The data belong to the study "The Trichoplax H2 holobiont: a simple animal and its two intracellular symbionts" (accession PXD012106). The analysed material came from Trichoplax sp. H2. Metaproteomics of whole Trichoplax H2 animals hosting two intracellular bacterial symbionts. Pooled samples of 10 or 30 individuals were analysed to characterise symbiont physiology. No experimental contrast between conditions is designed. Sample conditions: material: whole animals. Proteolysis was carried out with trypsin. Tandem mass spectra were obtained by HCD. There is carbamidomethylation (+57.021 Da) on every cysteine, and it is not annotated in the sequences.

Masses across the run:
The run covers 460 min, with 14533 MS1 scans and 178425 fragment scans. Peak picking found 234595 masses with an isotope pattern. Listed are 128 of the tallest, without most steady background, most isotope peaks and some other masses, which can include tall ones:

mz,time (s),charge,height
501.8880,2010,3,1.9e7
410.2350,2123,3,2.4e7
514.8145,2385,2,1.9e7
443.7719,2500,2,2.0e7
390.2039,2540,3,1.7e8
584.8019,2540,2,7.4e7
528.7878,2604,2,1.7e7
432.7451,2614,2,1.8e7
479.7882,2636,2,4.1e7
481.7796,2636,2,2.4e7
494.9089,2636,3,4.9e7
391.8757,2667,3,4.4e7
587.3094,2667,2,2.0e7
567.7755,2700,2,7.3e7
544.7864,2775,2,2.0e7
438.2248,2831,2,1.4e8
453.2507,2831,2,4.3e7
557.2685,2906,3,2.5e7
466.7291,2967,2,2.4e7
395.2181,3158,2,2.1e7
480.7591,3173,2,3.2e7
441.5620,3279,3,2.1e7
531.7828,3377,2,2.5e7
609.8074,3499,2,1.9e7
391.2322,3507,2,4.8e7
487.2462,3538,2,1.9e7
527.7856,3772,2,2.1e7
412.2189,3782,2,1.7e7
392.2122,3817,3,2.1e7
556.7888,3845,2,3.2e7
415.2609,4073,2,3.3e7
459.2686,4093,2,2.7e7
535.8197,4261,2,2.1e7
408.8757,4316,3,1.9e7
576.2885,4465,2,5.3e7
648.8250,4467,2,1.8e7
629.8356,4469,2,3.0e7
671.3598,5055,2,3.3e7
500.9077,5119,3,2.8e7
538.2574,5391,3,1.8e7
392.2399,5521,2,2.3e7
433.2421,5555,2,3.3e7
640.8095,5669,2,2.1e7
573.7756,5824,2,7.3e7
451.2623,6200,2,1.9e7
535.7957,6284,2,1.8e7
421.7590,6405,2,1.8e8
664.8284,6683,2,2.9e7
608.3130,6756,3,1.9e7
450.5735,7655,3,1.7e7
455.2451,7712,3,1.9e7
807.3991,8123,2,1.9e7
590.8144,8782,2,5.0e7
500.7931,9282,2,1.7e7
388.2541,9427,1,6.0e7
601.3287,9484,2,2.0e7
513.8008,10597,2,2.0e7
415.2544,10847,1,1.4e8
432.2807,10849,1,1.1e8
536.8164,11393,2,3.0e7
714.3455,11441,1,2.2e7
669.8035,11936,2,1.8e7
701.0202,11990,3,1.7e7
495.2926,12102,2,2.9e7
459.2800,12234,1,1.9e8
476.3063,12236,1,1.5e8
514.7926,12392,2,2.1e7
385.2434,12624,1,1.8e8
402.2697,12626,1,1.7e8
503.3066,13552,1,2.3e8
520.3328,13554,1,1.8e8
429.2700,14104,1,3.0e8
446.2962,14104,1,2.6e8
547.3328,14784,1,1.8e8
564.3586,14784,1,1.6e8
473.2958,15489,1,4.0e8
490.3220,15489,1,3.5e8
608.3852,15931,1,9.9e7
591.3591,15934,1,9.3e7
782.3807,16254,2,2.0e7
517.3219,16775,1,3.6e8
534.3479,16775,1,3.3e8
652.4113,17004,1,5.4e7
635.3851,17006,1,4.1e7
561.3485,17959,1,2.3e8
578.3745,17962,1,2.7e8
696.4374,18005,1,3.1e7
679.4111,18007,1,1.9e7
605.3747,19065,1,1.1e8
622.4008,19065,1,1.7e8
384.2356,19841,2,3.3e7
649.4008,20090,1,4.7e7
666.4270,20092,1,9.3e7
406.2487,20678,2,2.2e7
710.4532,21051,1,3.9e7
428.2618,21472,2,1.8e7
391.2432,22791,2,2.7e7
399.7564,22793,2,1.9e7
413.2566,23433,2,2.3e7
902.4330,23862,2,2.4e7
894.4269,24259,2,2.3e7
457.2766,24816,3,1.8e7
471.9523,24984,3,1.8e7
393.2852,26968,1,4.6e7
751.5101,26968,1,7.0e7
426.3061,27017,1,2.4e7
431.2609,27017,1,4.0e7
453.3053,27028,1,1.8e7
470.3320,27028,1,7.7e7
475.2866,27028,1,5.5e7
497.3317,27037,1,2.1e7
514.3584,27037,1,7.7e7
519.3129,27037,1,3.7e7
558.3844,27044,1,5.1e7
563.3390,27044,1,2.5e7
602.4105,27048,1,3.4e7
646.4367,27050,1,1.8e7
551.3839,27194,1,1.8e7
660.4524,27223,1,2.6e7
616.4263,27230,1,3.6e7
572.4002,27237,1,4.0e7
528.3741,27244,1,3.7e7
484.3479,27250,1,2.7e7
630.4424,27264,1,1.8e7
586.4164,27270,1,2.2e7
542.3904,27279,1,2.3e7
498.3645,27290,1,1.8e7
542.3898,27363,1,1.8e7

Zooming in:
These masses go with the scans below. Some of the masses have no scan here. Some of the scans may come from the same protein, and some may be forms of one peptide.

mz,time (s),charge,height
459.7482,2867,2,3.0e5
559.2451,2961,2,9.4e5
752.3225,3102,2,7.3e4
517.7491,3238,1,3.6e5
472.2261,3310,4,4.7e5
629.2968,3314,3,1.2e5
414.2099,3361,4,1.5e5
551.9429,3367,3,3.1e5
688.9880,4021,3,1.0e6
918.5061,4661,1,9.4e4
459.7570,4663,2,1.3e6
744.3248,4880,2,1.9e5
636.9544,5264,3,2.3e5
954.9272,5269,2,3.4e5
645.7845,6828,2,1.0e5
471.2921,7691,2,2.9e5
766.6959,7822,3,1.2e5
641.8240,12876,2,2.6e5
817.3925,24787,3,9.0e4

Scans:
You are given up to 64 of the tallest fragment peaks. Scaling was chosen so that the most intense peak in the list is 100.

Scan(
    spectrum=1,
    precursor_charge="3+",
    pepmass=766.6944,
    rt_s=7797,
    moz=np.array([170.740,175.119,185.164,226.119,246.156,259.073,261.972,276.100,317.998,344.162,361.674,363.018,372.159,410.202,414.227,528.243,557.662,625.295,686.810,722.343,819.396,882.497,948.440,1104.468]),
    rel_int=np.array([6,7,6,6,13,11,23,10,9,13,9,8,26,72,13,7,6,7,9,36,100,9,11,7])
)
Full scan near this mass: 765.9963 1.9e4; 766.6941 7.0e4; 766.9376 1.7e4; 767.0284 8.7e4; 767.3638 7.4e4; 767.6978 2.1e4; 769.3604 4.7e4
Proposed peptide: QM[Oxidation]IVGINKM[Oxidation]DSTEPPYSEAR
Assignment confidence: 90%
Not ruled out: none found
Assigned peaks: y_1 at 175.12; y_2 at 246.16; b_2-NH3 at 259.07; b_2 at 276.10; y_6++ at 361.67; b_3-NH3 at 372.16; y_7++ at 410.20; b_5-NH3 at 528.24; y_5 at 625.30; y_6 at 722.34; y_7 at 819.40; y_8 at 948.44

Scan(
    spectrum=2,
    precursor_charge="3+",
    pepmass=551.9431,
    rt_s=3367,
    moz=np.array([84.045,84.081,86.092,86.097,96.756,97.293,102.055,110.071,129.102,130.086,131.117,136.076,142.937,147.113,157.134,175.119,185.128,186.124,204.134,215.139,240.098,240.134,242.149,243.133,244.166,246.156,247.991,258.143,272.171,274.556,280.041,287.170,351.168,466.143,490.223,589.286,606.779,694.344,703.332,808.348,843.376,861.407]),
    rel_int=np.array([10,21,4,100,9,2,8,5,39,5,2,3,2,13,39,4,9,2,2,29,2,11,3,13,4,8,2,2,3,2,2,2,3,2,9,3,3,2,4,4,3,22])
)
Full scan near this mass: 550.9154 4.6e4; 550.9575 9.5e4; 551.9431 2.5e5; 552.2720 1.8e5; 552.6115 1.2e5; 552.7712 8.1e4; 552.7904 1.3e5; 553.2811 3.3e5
Proposed peptide: AIEKFEKEAQEM[Oxidation]GK
Assignment confidence: 90%
Not ruled out: none found
Assigned peaks: imm(E-H2O) at 84.05; imm(K-NH3) at 84.08; imm(L/I) at 86.10; imm(E) at 102.06; y_1-H2O at 129.10; y_1-NH3 at 130.09; y_1 at 147.11; a_2 at 157.13; b_2 at 185.13; y_2-H2O at 186.12; y_2 at 204.13; int. IE-CO at 215.14; int. EK-H2O at 240.13; int. IE at 243.13; int. EK at 258.14; y_3-CH4SO at 287.17; y_3 at 351.17; y_10++ at 606.78; y_7 at 808.35

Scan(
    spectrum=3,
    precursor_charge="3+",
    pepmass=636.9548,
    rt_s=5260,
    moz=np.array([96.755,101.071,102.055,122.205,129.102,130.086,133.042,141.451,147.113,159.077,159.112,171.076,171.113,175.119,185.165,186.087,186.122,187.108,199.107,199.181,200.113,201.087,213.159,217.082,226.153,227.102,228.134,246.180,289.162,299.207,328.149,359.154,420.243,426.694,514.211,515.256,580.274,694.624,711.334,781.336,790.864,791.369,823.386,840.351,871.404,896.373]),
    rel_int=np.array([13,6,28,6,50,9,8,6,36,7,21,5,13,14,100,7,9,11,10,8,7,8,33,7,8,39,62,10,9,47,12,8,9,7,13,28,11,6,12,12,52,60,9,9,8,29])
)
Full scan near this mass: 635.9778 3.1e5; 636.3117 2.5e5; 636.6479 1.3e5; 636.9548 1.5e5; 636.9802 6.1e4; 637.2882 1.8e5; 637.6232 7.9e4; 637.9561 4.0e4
Proposed peptide: VIPETGEASEDSNCSSVK
Assignment confidence: 90%
Not ruled out: none found
Assigned peaks: imm(E) at 102.06; y_1-H2O at 129.10; y_1-NH3 at 130.09; imm(C(cam)) at 133.04; y_1 at 147.11; a_2 at 185.17; b_2 at 213.16; y_2 at 246.18; int. PET at 328.15; int. TGEA at 359.15; y_4 at 420.24; int. PETGE at 514.21; y_5 at 580.27; y_8 at 896.37

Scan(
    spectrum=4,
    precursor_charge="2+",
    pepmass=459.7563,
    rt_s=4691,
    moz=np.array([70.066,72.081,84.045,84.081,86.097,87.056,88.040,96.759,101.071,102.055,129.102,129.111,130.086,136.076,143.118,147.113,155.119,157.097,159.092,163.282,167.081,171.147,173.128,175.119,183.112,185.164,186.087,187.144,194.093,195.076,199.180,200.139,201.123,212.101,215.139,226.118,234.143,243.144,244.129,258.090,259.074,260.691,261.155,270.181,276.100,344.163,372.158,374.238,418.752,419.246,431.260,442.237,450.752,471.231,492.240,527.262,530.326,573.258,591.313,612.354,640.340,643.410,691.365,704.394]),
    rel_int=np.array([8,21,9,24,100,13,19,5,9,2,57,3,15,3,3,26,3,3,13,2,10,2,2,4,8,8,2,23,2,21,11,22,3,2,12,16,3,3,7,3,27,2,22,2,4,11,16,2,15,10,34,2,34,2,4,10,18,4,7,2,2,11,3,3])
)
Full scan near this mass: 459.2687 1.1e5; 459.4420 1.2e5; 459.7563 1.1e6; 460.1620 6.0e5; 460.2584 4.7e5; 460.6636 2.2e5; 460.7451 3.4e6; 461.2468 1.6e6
Proposed peptide: QM[Oxidation]IVGINK
Assignment confidence: 99%
Not ruled out: none found
Assigned peaks: imm(V) at 72.08; imm(Q-NH3) at 84.05; imm(K-NH3) at 84.08; imm(L/I) at 86.10; imm(N) at 87.06; a_1 at 101.07; y_1-H2O at 129.10; y_1-NH3 at 130.09; y_1 at 147.11; int. VG at 157.10; b_2-CH4SO at 212.10; y_2-H2O at 243.14; y_2-NH3 at 244.13; b_2-H2O at 258.09; b_2-NH3 at 259.07; y_2 at 261.16; int. IVG at 270.18; b_2 at 276.10; b_3-NH3 at 372.16; y_3 at 374.24; y_4 at 431.26; p-H2O++ at 450.75; b_4-NH3 at 471.23; b_5-H2O at 527.26; y_5 at 530.33; b_6-H2O at 640.34; y_6 at 643.41

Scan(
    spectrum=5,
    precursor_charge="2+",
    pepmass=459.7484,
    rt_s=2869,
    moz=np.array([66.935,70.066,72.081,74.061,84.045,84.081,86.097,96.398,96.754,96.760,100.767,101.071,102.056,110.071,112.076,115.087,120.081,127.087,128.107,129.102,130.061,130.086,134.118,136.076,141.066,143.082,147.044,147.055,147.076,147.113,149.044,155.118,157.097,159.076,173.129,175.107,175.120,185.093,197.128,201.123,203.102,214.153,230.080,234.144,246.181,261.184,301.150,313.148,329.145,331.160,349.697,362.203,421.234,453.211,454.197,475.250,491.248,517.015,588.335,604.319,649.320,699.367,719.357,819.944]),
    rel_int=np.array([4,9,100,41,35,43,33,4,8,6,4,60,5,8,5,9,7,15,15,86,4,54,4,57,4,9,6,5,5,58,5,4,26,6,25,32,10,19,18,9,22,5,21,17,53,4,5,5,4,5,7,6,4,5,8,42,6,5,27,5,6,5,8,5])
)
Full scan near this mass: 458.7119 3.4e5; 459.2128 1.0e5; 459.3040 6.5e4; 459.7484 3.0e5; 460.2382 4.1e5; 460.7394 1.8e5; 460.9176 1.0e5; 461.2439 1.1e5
Proposed peptide: TTQIGGDVK
Assignment confidence: 99%
Not ruled out: none found
Assigned peaks: imm(V) at 72.08; a_1 at 74.06; imm(Q-NH3) at 84.05; imm(K-NH3) at 84.08; imm(L/I) at 86.10; imm(Q) at 101.07; y_1-H2O at 129.10; y_1-NH3 at 130.09; y_1 at 147.11; a_2 at 175.11; b_2-H2O at 185.09; b_2 at 203.10; y_2 at 246.18; b_3-H2O at 313.15; int. GGDV at 329.15; b_3 at 331.16; y_7-H2O++ at 349.70; y_5 at 475.25; y_6 at 588.34; y_7-NH3 at 699.37

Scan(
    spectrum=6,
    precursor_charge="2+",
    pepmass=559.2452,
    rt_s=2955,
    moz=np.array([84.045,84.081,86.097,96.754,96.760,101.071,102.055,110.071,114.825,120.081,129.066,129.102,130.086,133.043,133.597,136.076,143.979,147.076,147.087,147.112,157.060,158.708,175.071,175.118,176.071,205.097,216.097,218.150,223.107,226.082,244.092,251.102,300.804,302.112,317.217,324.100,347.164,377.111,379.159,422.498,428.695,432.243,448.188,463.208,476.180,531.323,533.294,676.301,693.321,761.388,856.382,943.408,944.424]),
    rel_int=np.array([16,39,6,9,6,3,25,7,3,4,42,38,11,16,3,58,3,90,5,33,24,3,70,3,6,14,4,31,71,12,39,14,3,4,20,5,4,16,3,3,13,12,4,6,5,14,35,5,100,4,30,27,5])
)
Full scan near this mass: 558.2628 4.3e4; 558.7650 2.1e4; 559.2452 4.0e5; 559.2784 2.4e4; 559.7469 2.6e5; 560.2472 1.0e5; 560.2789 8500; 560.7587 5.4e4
Proposed peptide: SSSYCTDVAK
Assignment confidence: 99%
Not ruled out: none found
Assigned peaks: imm(K-NH3) at 84.08; y_1-H2O at 129.10; y_1-NH3 at 130.09; imm(C(cam)) at 133.04; imm(Y) at 136.08; a_2 at 147.08; y_1 at 147.11; b_2-H2O at 157.06; b_2 at 175.07; y_2 at 218.15; int. SY-CO at 223.11; b_3-H2O at 244.09; int. SY at 251.10; y_3 at 317.22; int. YC at 324.10; y_6++ at 347.16; int. CTD at 377.11; y_7++ at 428.70; y_4 at 432.24; y_8-H2O++ at 463.21; int. CTDV at 476.18; y_5 at 533.29; y_6-NH3 at 676.30; y_6 at 693.32; y_7 at 856.38; y_8 at 943.41

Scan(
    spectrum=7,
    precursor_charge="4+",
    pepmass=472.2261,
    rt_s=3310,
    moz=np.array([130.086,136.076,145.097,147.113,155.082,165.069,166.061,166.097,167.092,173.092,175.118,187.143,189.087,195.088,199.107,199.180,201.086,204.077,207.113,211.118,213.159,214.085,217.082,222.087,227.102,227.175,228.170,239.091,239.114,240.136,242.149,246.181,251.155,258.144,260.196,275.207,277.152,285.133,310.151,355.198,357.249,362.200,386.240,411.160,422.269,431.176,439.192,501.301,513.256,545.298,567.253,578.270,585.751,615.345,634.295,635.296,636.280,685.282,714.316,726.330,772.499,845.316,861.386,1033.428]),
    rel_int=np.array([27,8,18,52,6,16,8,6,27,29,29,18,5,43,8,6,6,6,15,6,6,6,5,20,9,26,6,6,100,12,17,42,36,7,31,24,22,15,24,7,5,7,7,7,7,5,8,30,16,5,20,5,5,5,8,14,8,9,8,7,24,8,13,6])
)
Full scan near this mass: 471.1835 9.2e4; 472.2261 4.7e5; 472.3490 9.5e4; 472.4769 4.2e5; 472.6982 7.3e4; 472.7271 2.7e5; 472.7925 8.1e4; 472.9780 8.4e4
Proposed peptide: THAEQFFHTGDNPEKK
Assignment confidence: 99%
Not ruled out: none found
Assigned peaks: y_1-NH3 at 130.09; y_1 at 147.11; int. AE-CO at 173.09; int. PE-CO at 199.11; int. AE at 201.09; a_2 at 211.12; int. PE at 227.10; b_2 at 239.11; int. EK-H2O at 240.14; y_4-H2O++ at 242.15; y_4++ at 251.16; int. EK at 258.14; y_2 at 275.21; int. FH at 285.13; b_3 at 310.15; int. PEK at 355.20; y_3-H2O at 386.24; int. HTGD at 411.16; b_4 at 439.19; y_4 at 501.30; y_9++ at 513.26; b_5 at 567.25; y_10-NH3++ at 578.27; y_5 at 615.35; b_11++ at 636.28; b_6 at 714.32; b_7 at 861.39

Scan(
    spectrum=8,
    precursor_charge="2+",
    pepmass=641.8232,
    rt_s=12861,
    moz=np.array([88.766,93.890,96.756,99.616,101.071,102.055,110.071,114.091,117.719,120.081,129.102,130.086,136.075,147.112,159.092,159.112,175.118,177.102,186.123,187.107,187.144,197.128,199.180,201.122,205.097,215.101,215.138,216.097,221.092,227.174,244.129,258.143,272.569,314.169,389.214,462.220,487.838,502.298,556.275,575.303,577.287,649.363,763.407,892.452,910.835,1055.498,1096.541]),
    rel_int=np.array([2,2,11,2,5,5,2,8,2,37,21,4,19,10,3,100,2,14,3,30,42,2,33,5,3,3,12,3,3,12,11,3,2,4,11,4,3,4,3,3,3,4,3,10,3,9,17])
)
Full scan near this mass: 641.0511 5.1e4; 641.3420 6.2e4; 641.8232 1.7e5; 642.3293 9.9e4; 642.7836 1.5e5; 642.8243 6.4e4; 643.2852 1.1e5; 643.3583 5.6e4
Proposed peptide: SVGFENFLNQK
Assignment confidence: 99%
Not ruled out: none found
Assigned peaks: imm(Q) at 101.07; imm(E) at 102.06; imm(F) at 120.08; y_1-H2O at 129.10; y_1-NH3 at 130.09; y_1 at 147.11; a_2 at 159.11; int. GF-CO at 177.10; b_2 at 187.11; int. GF at 205.10; b_3 at 244.13; y_2-NH3 at 258.14; y_3 at 389.21; y_4 at 502.30; y_5 at 649.36; y_6 at 763.41; y_7 at 892.45; y_9 at 1096.54

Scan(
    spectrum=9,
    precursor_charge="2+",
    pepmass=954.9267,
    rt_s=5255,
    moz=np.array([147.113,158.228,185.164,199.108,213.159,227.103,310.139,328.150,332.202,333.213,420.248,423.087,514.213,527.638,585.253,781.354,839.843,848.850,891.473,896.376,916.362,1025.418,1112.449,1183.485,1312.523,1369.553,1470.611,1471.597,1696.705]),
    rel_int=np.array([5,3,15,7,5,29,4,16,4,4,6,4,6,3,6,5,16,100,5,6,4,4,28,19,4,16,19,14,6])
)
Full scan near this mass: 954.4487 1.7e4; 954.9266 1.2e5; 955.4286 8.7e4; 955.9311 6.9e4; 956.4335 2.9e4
The same neutral mass as scan 3, in a different charge state and at about the same time. The peaks in common include that scan's b_2, y_1, y_4 and y_8.
Proposed peptide: VIPETGEASEDSNCSSVK
Assignment confidence: 99%
Not ruled out: none found
Assigned peaks: y_1 at 147.11; a_2 at 185.16; int. PE-CO at 199.11; b_2 at 213.16; int. PE at 227.10; int. PET-H2O at 310.14; int. PET at 328.15; y_3 at 333.21; y_4 at 420.25; int. PETGE at 514.21; int. PETGEA at 585.25; y_7 at 781.35; y_16-H2O++ at 839.84; y_16++ at 848.85; y_8 at 896.38; y_9 at 1025.42; y_10 at 1112.45; y_11 at 1183.49; y_12 at 1312.52; y_13 at 1369.55; y_14 at 1470.61; b_14-H2O at 1471.60; y_16 at 1696.71

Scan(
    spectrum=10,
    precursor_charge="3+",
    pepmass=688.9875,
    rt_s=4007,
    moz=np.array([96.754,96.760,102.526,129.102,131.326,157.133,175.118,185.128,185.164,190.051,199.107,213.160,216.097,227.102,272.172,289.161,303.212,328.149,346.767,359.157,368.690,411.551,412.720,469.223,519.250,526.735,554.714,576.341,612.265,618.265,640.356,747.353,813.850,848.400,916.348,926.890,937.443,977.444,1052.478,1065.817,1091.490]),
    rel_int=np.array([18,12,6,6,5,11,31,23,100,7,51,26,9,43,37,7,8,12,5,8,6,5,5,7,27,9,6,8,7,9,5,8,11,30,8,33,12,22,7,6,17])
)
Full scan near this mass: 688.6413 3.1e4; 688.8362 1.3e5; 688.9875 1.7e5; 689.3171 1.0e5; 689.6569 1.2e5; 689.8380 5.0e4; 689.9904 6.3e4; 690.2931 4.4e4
Compared with scan 3, the neutral mass is about 156.10 Da heavier. Recurring here: scan 3's b_2. Moved by the same mass: that scan's y_1 to 303.21 (y_2 here), y_4 to 576.34 (y_5 here), y_8 to 1052.48 (y_9 here).
Proposed peptide: VIPETGEASEDSNCSSVKR
Assignment confidence: 90%
Not ruled out: none found
Assigned peaks: y_1 at 175.12; a_2 at 185.16; b_2 at 213.16; y_2 at 303.21; int. PET at 328.15; y_6++ at 368.69; y_8++ at 469.22; y_9++ at 526.74; y_5 at 576.34; y_17+++ at 618.27; y_15++ at 813.85; y_17++ at 926.89; y_8 at 937.44; y_9 at 1052.48
Likely co-fragmented peptide: LATNETEVTENR (2+, m/z 688.84): b_2 at 185.13; y_2 at 289.16; y_4 at 519.25; y_6 at 747.35; y_7 at 848.40; y_8 at 977.44; y_9 at 1091.49

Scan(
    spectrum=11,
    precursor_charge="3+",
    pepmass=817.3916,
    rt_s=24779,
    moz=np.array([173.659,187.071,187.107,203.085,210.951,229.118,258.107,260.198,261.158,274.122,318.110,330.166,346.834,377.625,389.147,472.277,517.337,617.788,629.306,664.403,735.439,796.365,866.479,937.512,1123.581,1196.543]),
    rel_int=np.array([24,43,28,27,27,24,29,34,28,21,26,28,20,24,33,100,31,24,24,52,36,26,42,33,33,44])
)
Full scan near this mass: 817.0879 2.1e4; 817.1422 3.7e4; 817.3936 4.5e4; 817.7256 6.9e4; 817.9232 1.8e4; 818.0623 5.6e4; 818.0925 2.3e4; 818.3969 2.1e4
Proposed peptide: [Gln->pyro-Glu]-QLLDDGKADWAMGEAMAFGSLLK
Assignment confidence: 90%
Not ruled out: none found
Assigned peaks: int. GEA at 258.11; y_2 at 260.20; int. AMA at 274.12; int. MGE at 318.11; int. AMGE at 389.15; y_5 at 517.34; y_6 at 664.40; y_7 at 735.44; y_8 at 866.48; y_9 at 937.51; y_11 at 1123.58; b_11 at 1196.54

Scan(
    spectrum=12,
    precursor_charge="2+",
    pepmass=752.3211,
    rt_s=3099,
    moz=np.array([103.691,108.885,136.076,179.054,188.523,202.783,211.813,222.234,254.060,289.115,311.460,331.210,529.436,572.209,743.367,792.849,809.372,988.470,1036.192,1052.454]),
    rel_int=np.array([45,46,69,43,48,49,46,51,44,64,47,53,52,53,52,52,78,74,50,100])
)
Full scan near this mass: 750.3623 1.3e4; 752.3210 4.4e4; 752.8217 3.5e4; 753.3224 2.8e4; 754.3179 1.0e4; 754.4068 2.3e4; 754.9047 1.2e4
Proposed peptide: SSNYNETM[Oxidation]ETGVR
Assignment confidence: 90%
Not ruled out: none found
Assigned peaks: imm(Y) at 136.08; b_3 at 289.12; y_3 at 331.21; y_7 at 809.37; y_9-CH4SO at 988.47; y_9 at 1052.45

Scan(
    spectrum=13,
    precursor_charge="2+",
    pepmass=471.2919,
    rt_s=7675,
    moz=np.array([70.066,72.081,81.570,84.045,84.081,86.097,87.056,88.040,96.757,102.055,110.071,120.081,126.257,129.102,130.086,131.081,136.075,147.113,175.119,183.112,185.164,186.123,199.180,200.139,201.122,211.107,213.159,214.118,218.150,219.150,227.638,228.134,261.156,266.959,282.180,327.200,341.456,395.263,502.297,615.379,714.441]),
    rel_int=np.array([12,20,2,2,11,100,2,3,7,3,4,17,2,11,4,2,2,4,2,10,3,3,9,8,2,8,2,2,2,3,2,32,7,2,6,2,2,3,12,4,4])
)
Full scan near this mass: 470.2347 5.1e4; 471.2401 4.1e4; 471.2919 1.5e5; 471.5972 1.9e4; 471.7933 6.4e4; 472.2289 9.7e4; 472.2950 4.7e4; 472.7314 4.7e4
Proposed peptide: LNVIANVAK
Assignment confidence: 99%
Not ruled out: none found
Assigned peaks: imm(V) at 72.08; imm(K-NH3) at 84.08; imm(L/I) at 86.10; imm(N) at 87.06; y_1-H2O at 129.10; y_1-NH3 at 130.09; y_1 at 147.11; int. VI-CO at 185.16; int. NV-CO at 186.12; a_2 at 200.14; y_2-NH3 at 201.12; b_2-NH3 at 211.11; int. VI at 213.16; int. NV at 214.12; y_2 at 218.15; b_2 at 228.13; b_3 at 327.20; y_5 at 502.30; y_6 at 615.38

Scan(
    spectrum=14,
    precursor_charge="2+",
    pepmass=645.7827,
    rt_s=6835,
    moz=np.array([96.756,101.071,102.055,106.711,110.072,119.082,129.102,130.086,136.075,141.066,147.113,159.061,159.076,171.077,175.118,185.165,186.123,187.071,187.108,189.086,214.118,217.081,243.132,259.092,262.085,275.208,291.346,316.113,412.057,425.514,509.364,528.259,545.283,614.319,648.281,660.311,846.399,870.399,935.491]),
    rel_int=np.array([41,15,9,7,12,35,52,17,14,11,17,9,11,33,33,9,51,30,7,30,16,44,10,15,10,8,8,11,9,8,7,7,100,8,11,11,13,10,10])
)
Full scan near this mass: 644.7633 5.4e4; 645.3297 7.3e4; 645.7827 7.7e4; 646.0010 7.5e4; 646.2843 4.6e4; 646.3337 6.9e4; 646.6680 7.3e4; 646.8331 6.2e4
Proposed peptide: ADEESVDPSWR
Assignment confidence: 99%
Not ruled out: none found
Assigned peaks: imm(E) at 102.06; a_2 at 159.08; y_1 at 175.12; b_2 at 187.07; b_3 at 316.11; y_4-NH3 at 528.26; y_4 at 545.28; y_5 at 660.31; y_7 at 846.40

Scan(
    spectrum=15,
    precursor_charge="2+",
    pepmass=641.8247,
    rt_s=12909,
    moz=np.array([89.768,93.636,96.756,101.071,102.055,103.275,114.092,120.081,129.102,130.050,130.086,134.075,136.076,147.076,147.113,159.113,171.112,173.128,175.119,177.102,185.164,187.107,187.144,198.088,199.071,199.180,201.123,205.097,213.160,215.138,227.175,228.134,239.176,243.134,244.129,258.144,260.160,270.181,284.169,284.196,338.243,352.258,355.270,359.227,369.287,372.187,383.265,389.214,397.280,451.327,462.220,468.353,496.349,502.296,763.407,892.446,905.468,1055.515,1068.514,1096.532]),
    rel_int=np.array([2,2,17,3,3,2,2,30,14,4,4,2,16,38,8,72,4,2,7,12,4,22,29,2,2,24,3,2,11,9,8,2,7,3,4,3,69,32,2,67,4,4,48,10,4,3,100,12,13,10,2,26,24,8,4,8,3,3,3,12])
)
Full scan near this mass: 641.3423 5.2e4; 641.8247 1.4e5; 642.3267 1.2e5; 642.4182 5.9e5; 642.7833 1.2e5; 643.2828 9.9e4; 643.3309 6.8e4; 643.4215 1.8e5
The same precursor as scan 8. Shared peaks include that scan's b_2, b_3, y_1, y_3, y_4, y_6, y_7 and y_9.
Proposed peptide: SVGFENFLNQK
Assignment confidence: 99%
Not ruled out: none found
Assigned peaks: imm(Q) at 101.07; imm(E) at 102.06; imm(F) at 120.08; y_1-H2O at 129.10; y_1-NH3 at 130.09; y_1 at 147.11; a_2 at 159.11; b_2 at 187.11; b_3 at 244.13; y_2-NH3 at 258.14; y_3-NH3 at 372.19; y_3 at 389.21; y_4 at 502.30; y_6 at 763.41; y_7 at 892.45; y_9 at 1096.53

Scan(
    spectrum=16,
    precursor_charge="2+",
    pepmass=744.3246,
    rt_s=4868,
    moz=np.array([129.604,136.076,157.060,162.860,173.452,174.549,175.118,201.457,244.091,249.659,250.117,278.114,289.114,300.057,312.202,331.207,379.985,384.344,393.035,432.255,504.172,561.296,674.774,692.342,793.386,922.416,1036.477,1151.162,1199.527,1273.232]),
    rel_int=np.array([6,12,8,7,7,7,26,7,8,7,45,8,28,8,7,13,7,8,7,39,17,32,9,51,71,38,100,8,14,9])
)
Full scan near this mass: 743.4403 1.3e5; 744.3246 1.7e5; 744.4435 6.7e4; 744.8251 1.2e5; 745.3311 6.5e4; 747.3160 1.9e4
Against scan 12, this peptide measures about 15.99 Da lighter. The peaks in common include that scan's b_3 and y_3. Moved by the same mass: that scan's y_7 to 793.39, y_9 to 1036.48.
Proposed peptide: SSNYNETMETGVR
Assignment confidence: 99%
Not ruled out: none found
Assigned peaks: imm(Y) at 136.08; b_2-H2O at 157.06; y_1 at 175.12; int. NE at 244.09; int. NY-CO at 250.12; int. NY at 278.11; b_3 at 289.11; y_3 at 331.21; y_4 at 432.26; y_5 at 561.30; y_6 at 692.34; y_7 at 793.39; y_8 at 922.42; y_9 at 1036.48; y_10 at 1199.53

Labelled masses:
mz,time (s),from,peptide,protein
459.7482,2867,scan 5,TTQIGGDVK,"2-oxoglutarate dehydrogenase, mitochondrial (B3RW26)"
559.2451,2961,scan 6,SSSYCTDVAK,"2-oxoglutarate dehydrogenase, mitochondrial (B3RW26)"
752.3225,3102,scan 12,SSNYNETM[Oxidation]ETGVR,"2-oxoglutarate dehydrogenase, mitochondrial (B3RW26)"
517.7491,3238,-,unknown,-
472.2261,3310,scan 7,THAEQFFHTGDNPEKK,"2-oxoglutarate dehydrogenase, mitochondrial (B3RW26)"
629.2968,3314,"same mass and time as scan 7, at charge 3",THAEQFFHTGDNPEKK,"2-oxoglutarate dehydrogenase, mitochondrial (B3RW26)"
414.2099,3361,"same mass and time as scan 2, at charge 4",AIEKFEKEAQEM[Oxidation]GK,Elongation factor 1-alpha (B3S9Z1)
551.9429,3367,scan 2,AIEKFEKEAQEM[Oxidation]GK,Elongation factor 1-alpha (B3S9Z1)
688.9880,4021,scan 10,VIPETGEASEDSNCSSVKR,"2-oxoglutarate dehydrogenase, mitochondrial (B3RW26)"
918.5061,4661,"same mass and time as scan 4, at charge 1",QM[Oxidation]IVGINK,Elongation factor 1-alpha (B3S9Z1)
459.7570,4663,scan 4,QM[Oxidation]IVGINK,Elongation factor 1-alpha (B3S9Z1)
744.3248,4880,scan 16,SSNYNETMETGVR,"2-oxoglutarate dehydrogenase, mitochondrial (B3RW26)"
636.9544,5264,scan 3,VIPETGEASEDSNCSSVK,"2-oxoglutarate dehydrogenase, mitochondrial (B3RW26)"
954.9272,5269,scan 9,VIPETGEASEDSNCSSVK,"2-oxoglutarate dehydrogenase, mitochondrial (B3RW26)"
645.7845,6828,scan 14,ADEESVDPSWR,"2-oxoglutarate dehydrogenase, mitochondrial (B3RW26)"
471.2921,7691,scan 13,LNVIANVAK,"2-oxoglutarate dehydrogenase, mitochondrial (B3RW26)"
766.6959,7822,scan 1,QM[Oxidation]IVGINKM[Oxidation]DSTEPPYSEAR,Elongation factor 1-alpha (B3S9Z1)
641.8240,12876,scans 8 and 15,SVGFENFLNQK,"2-oxoglutarate dehydrogenase, mitochondrial (B3RW26)"
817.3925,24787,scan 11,[Gln->pyro-Glu]-QLLDDGKADWAMGEAMAFGSLLK,"2-oxoglutarate dehydrogenase, mitochondrial (B3RW26)"

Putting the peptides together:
- Scans 1, 2 and 4: 3 peptides of Elongation factor 1-alpha (TRIADDRAFT_36635, B3S9Z1, Trichoplax adhaerens). These scans cover residues 38-51 and 147-166 of its 462 residues.
- Scans 3, 5, 6, 7, 8, 9, 10, 11, 12, 13, 14, 15 and 16: 10 peptides of 2-oxoglutarate dehydrogenase, mitochondrial (TRIADDRAFT_23841, B3RW26, Trichoplax adhaerens). These scans cover residues 62-72, 161-169, 231-241, 285-293, 357-372, 427-436, 565-577, 610-632 and 853-871 of its 988 residues.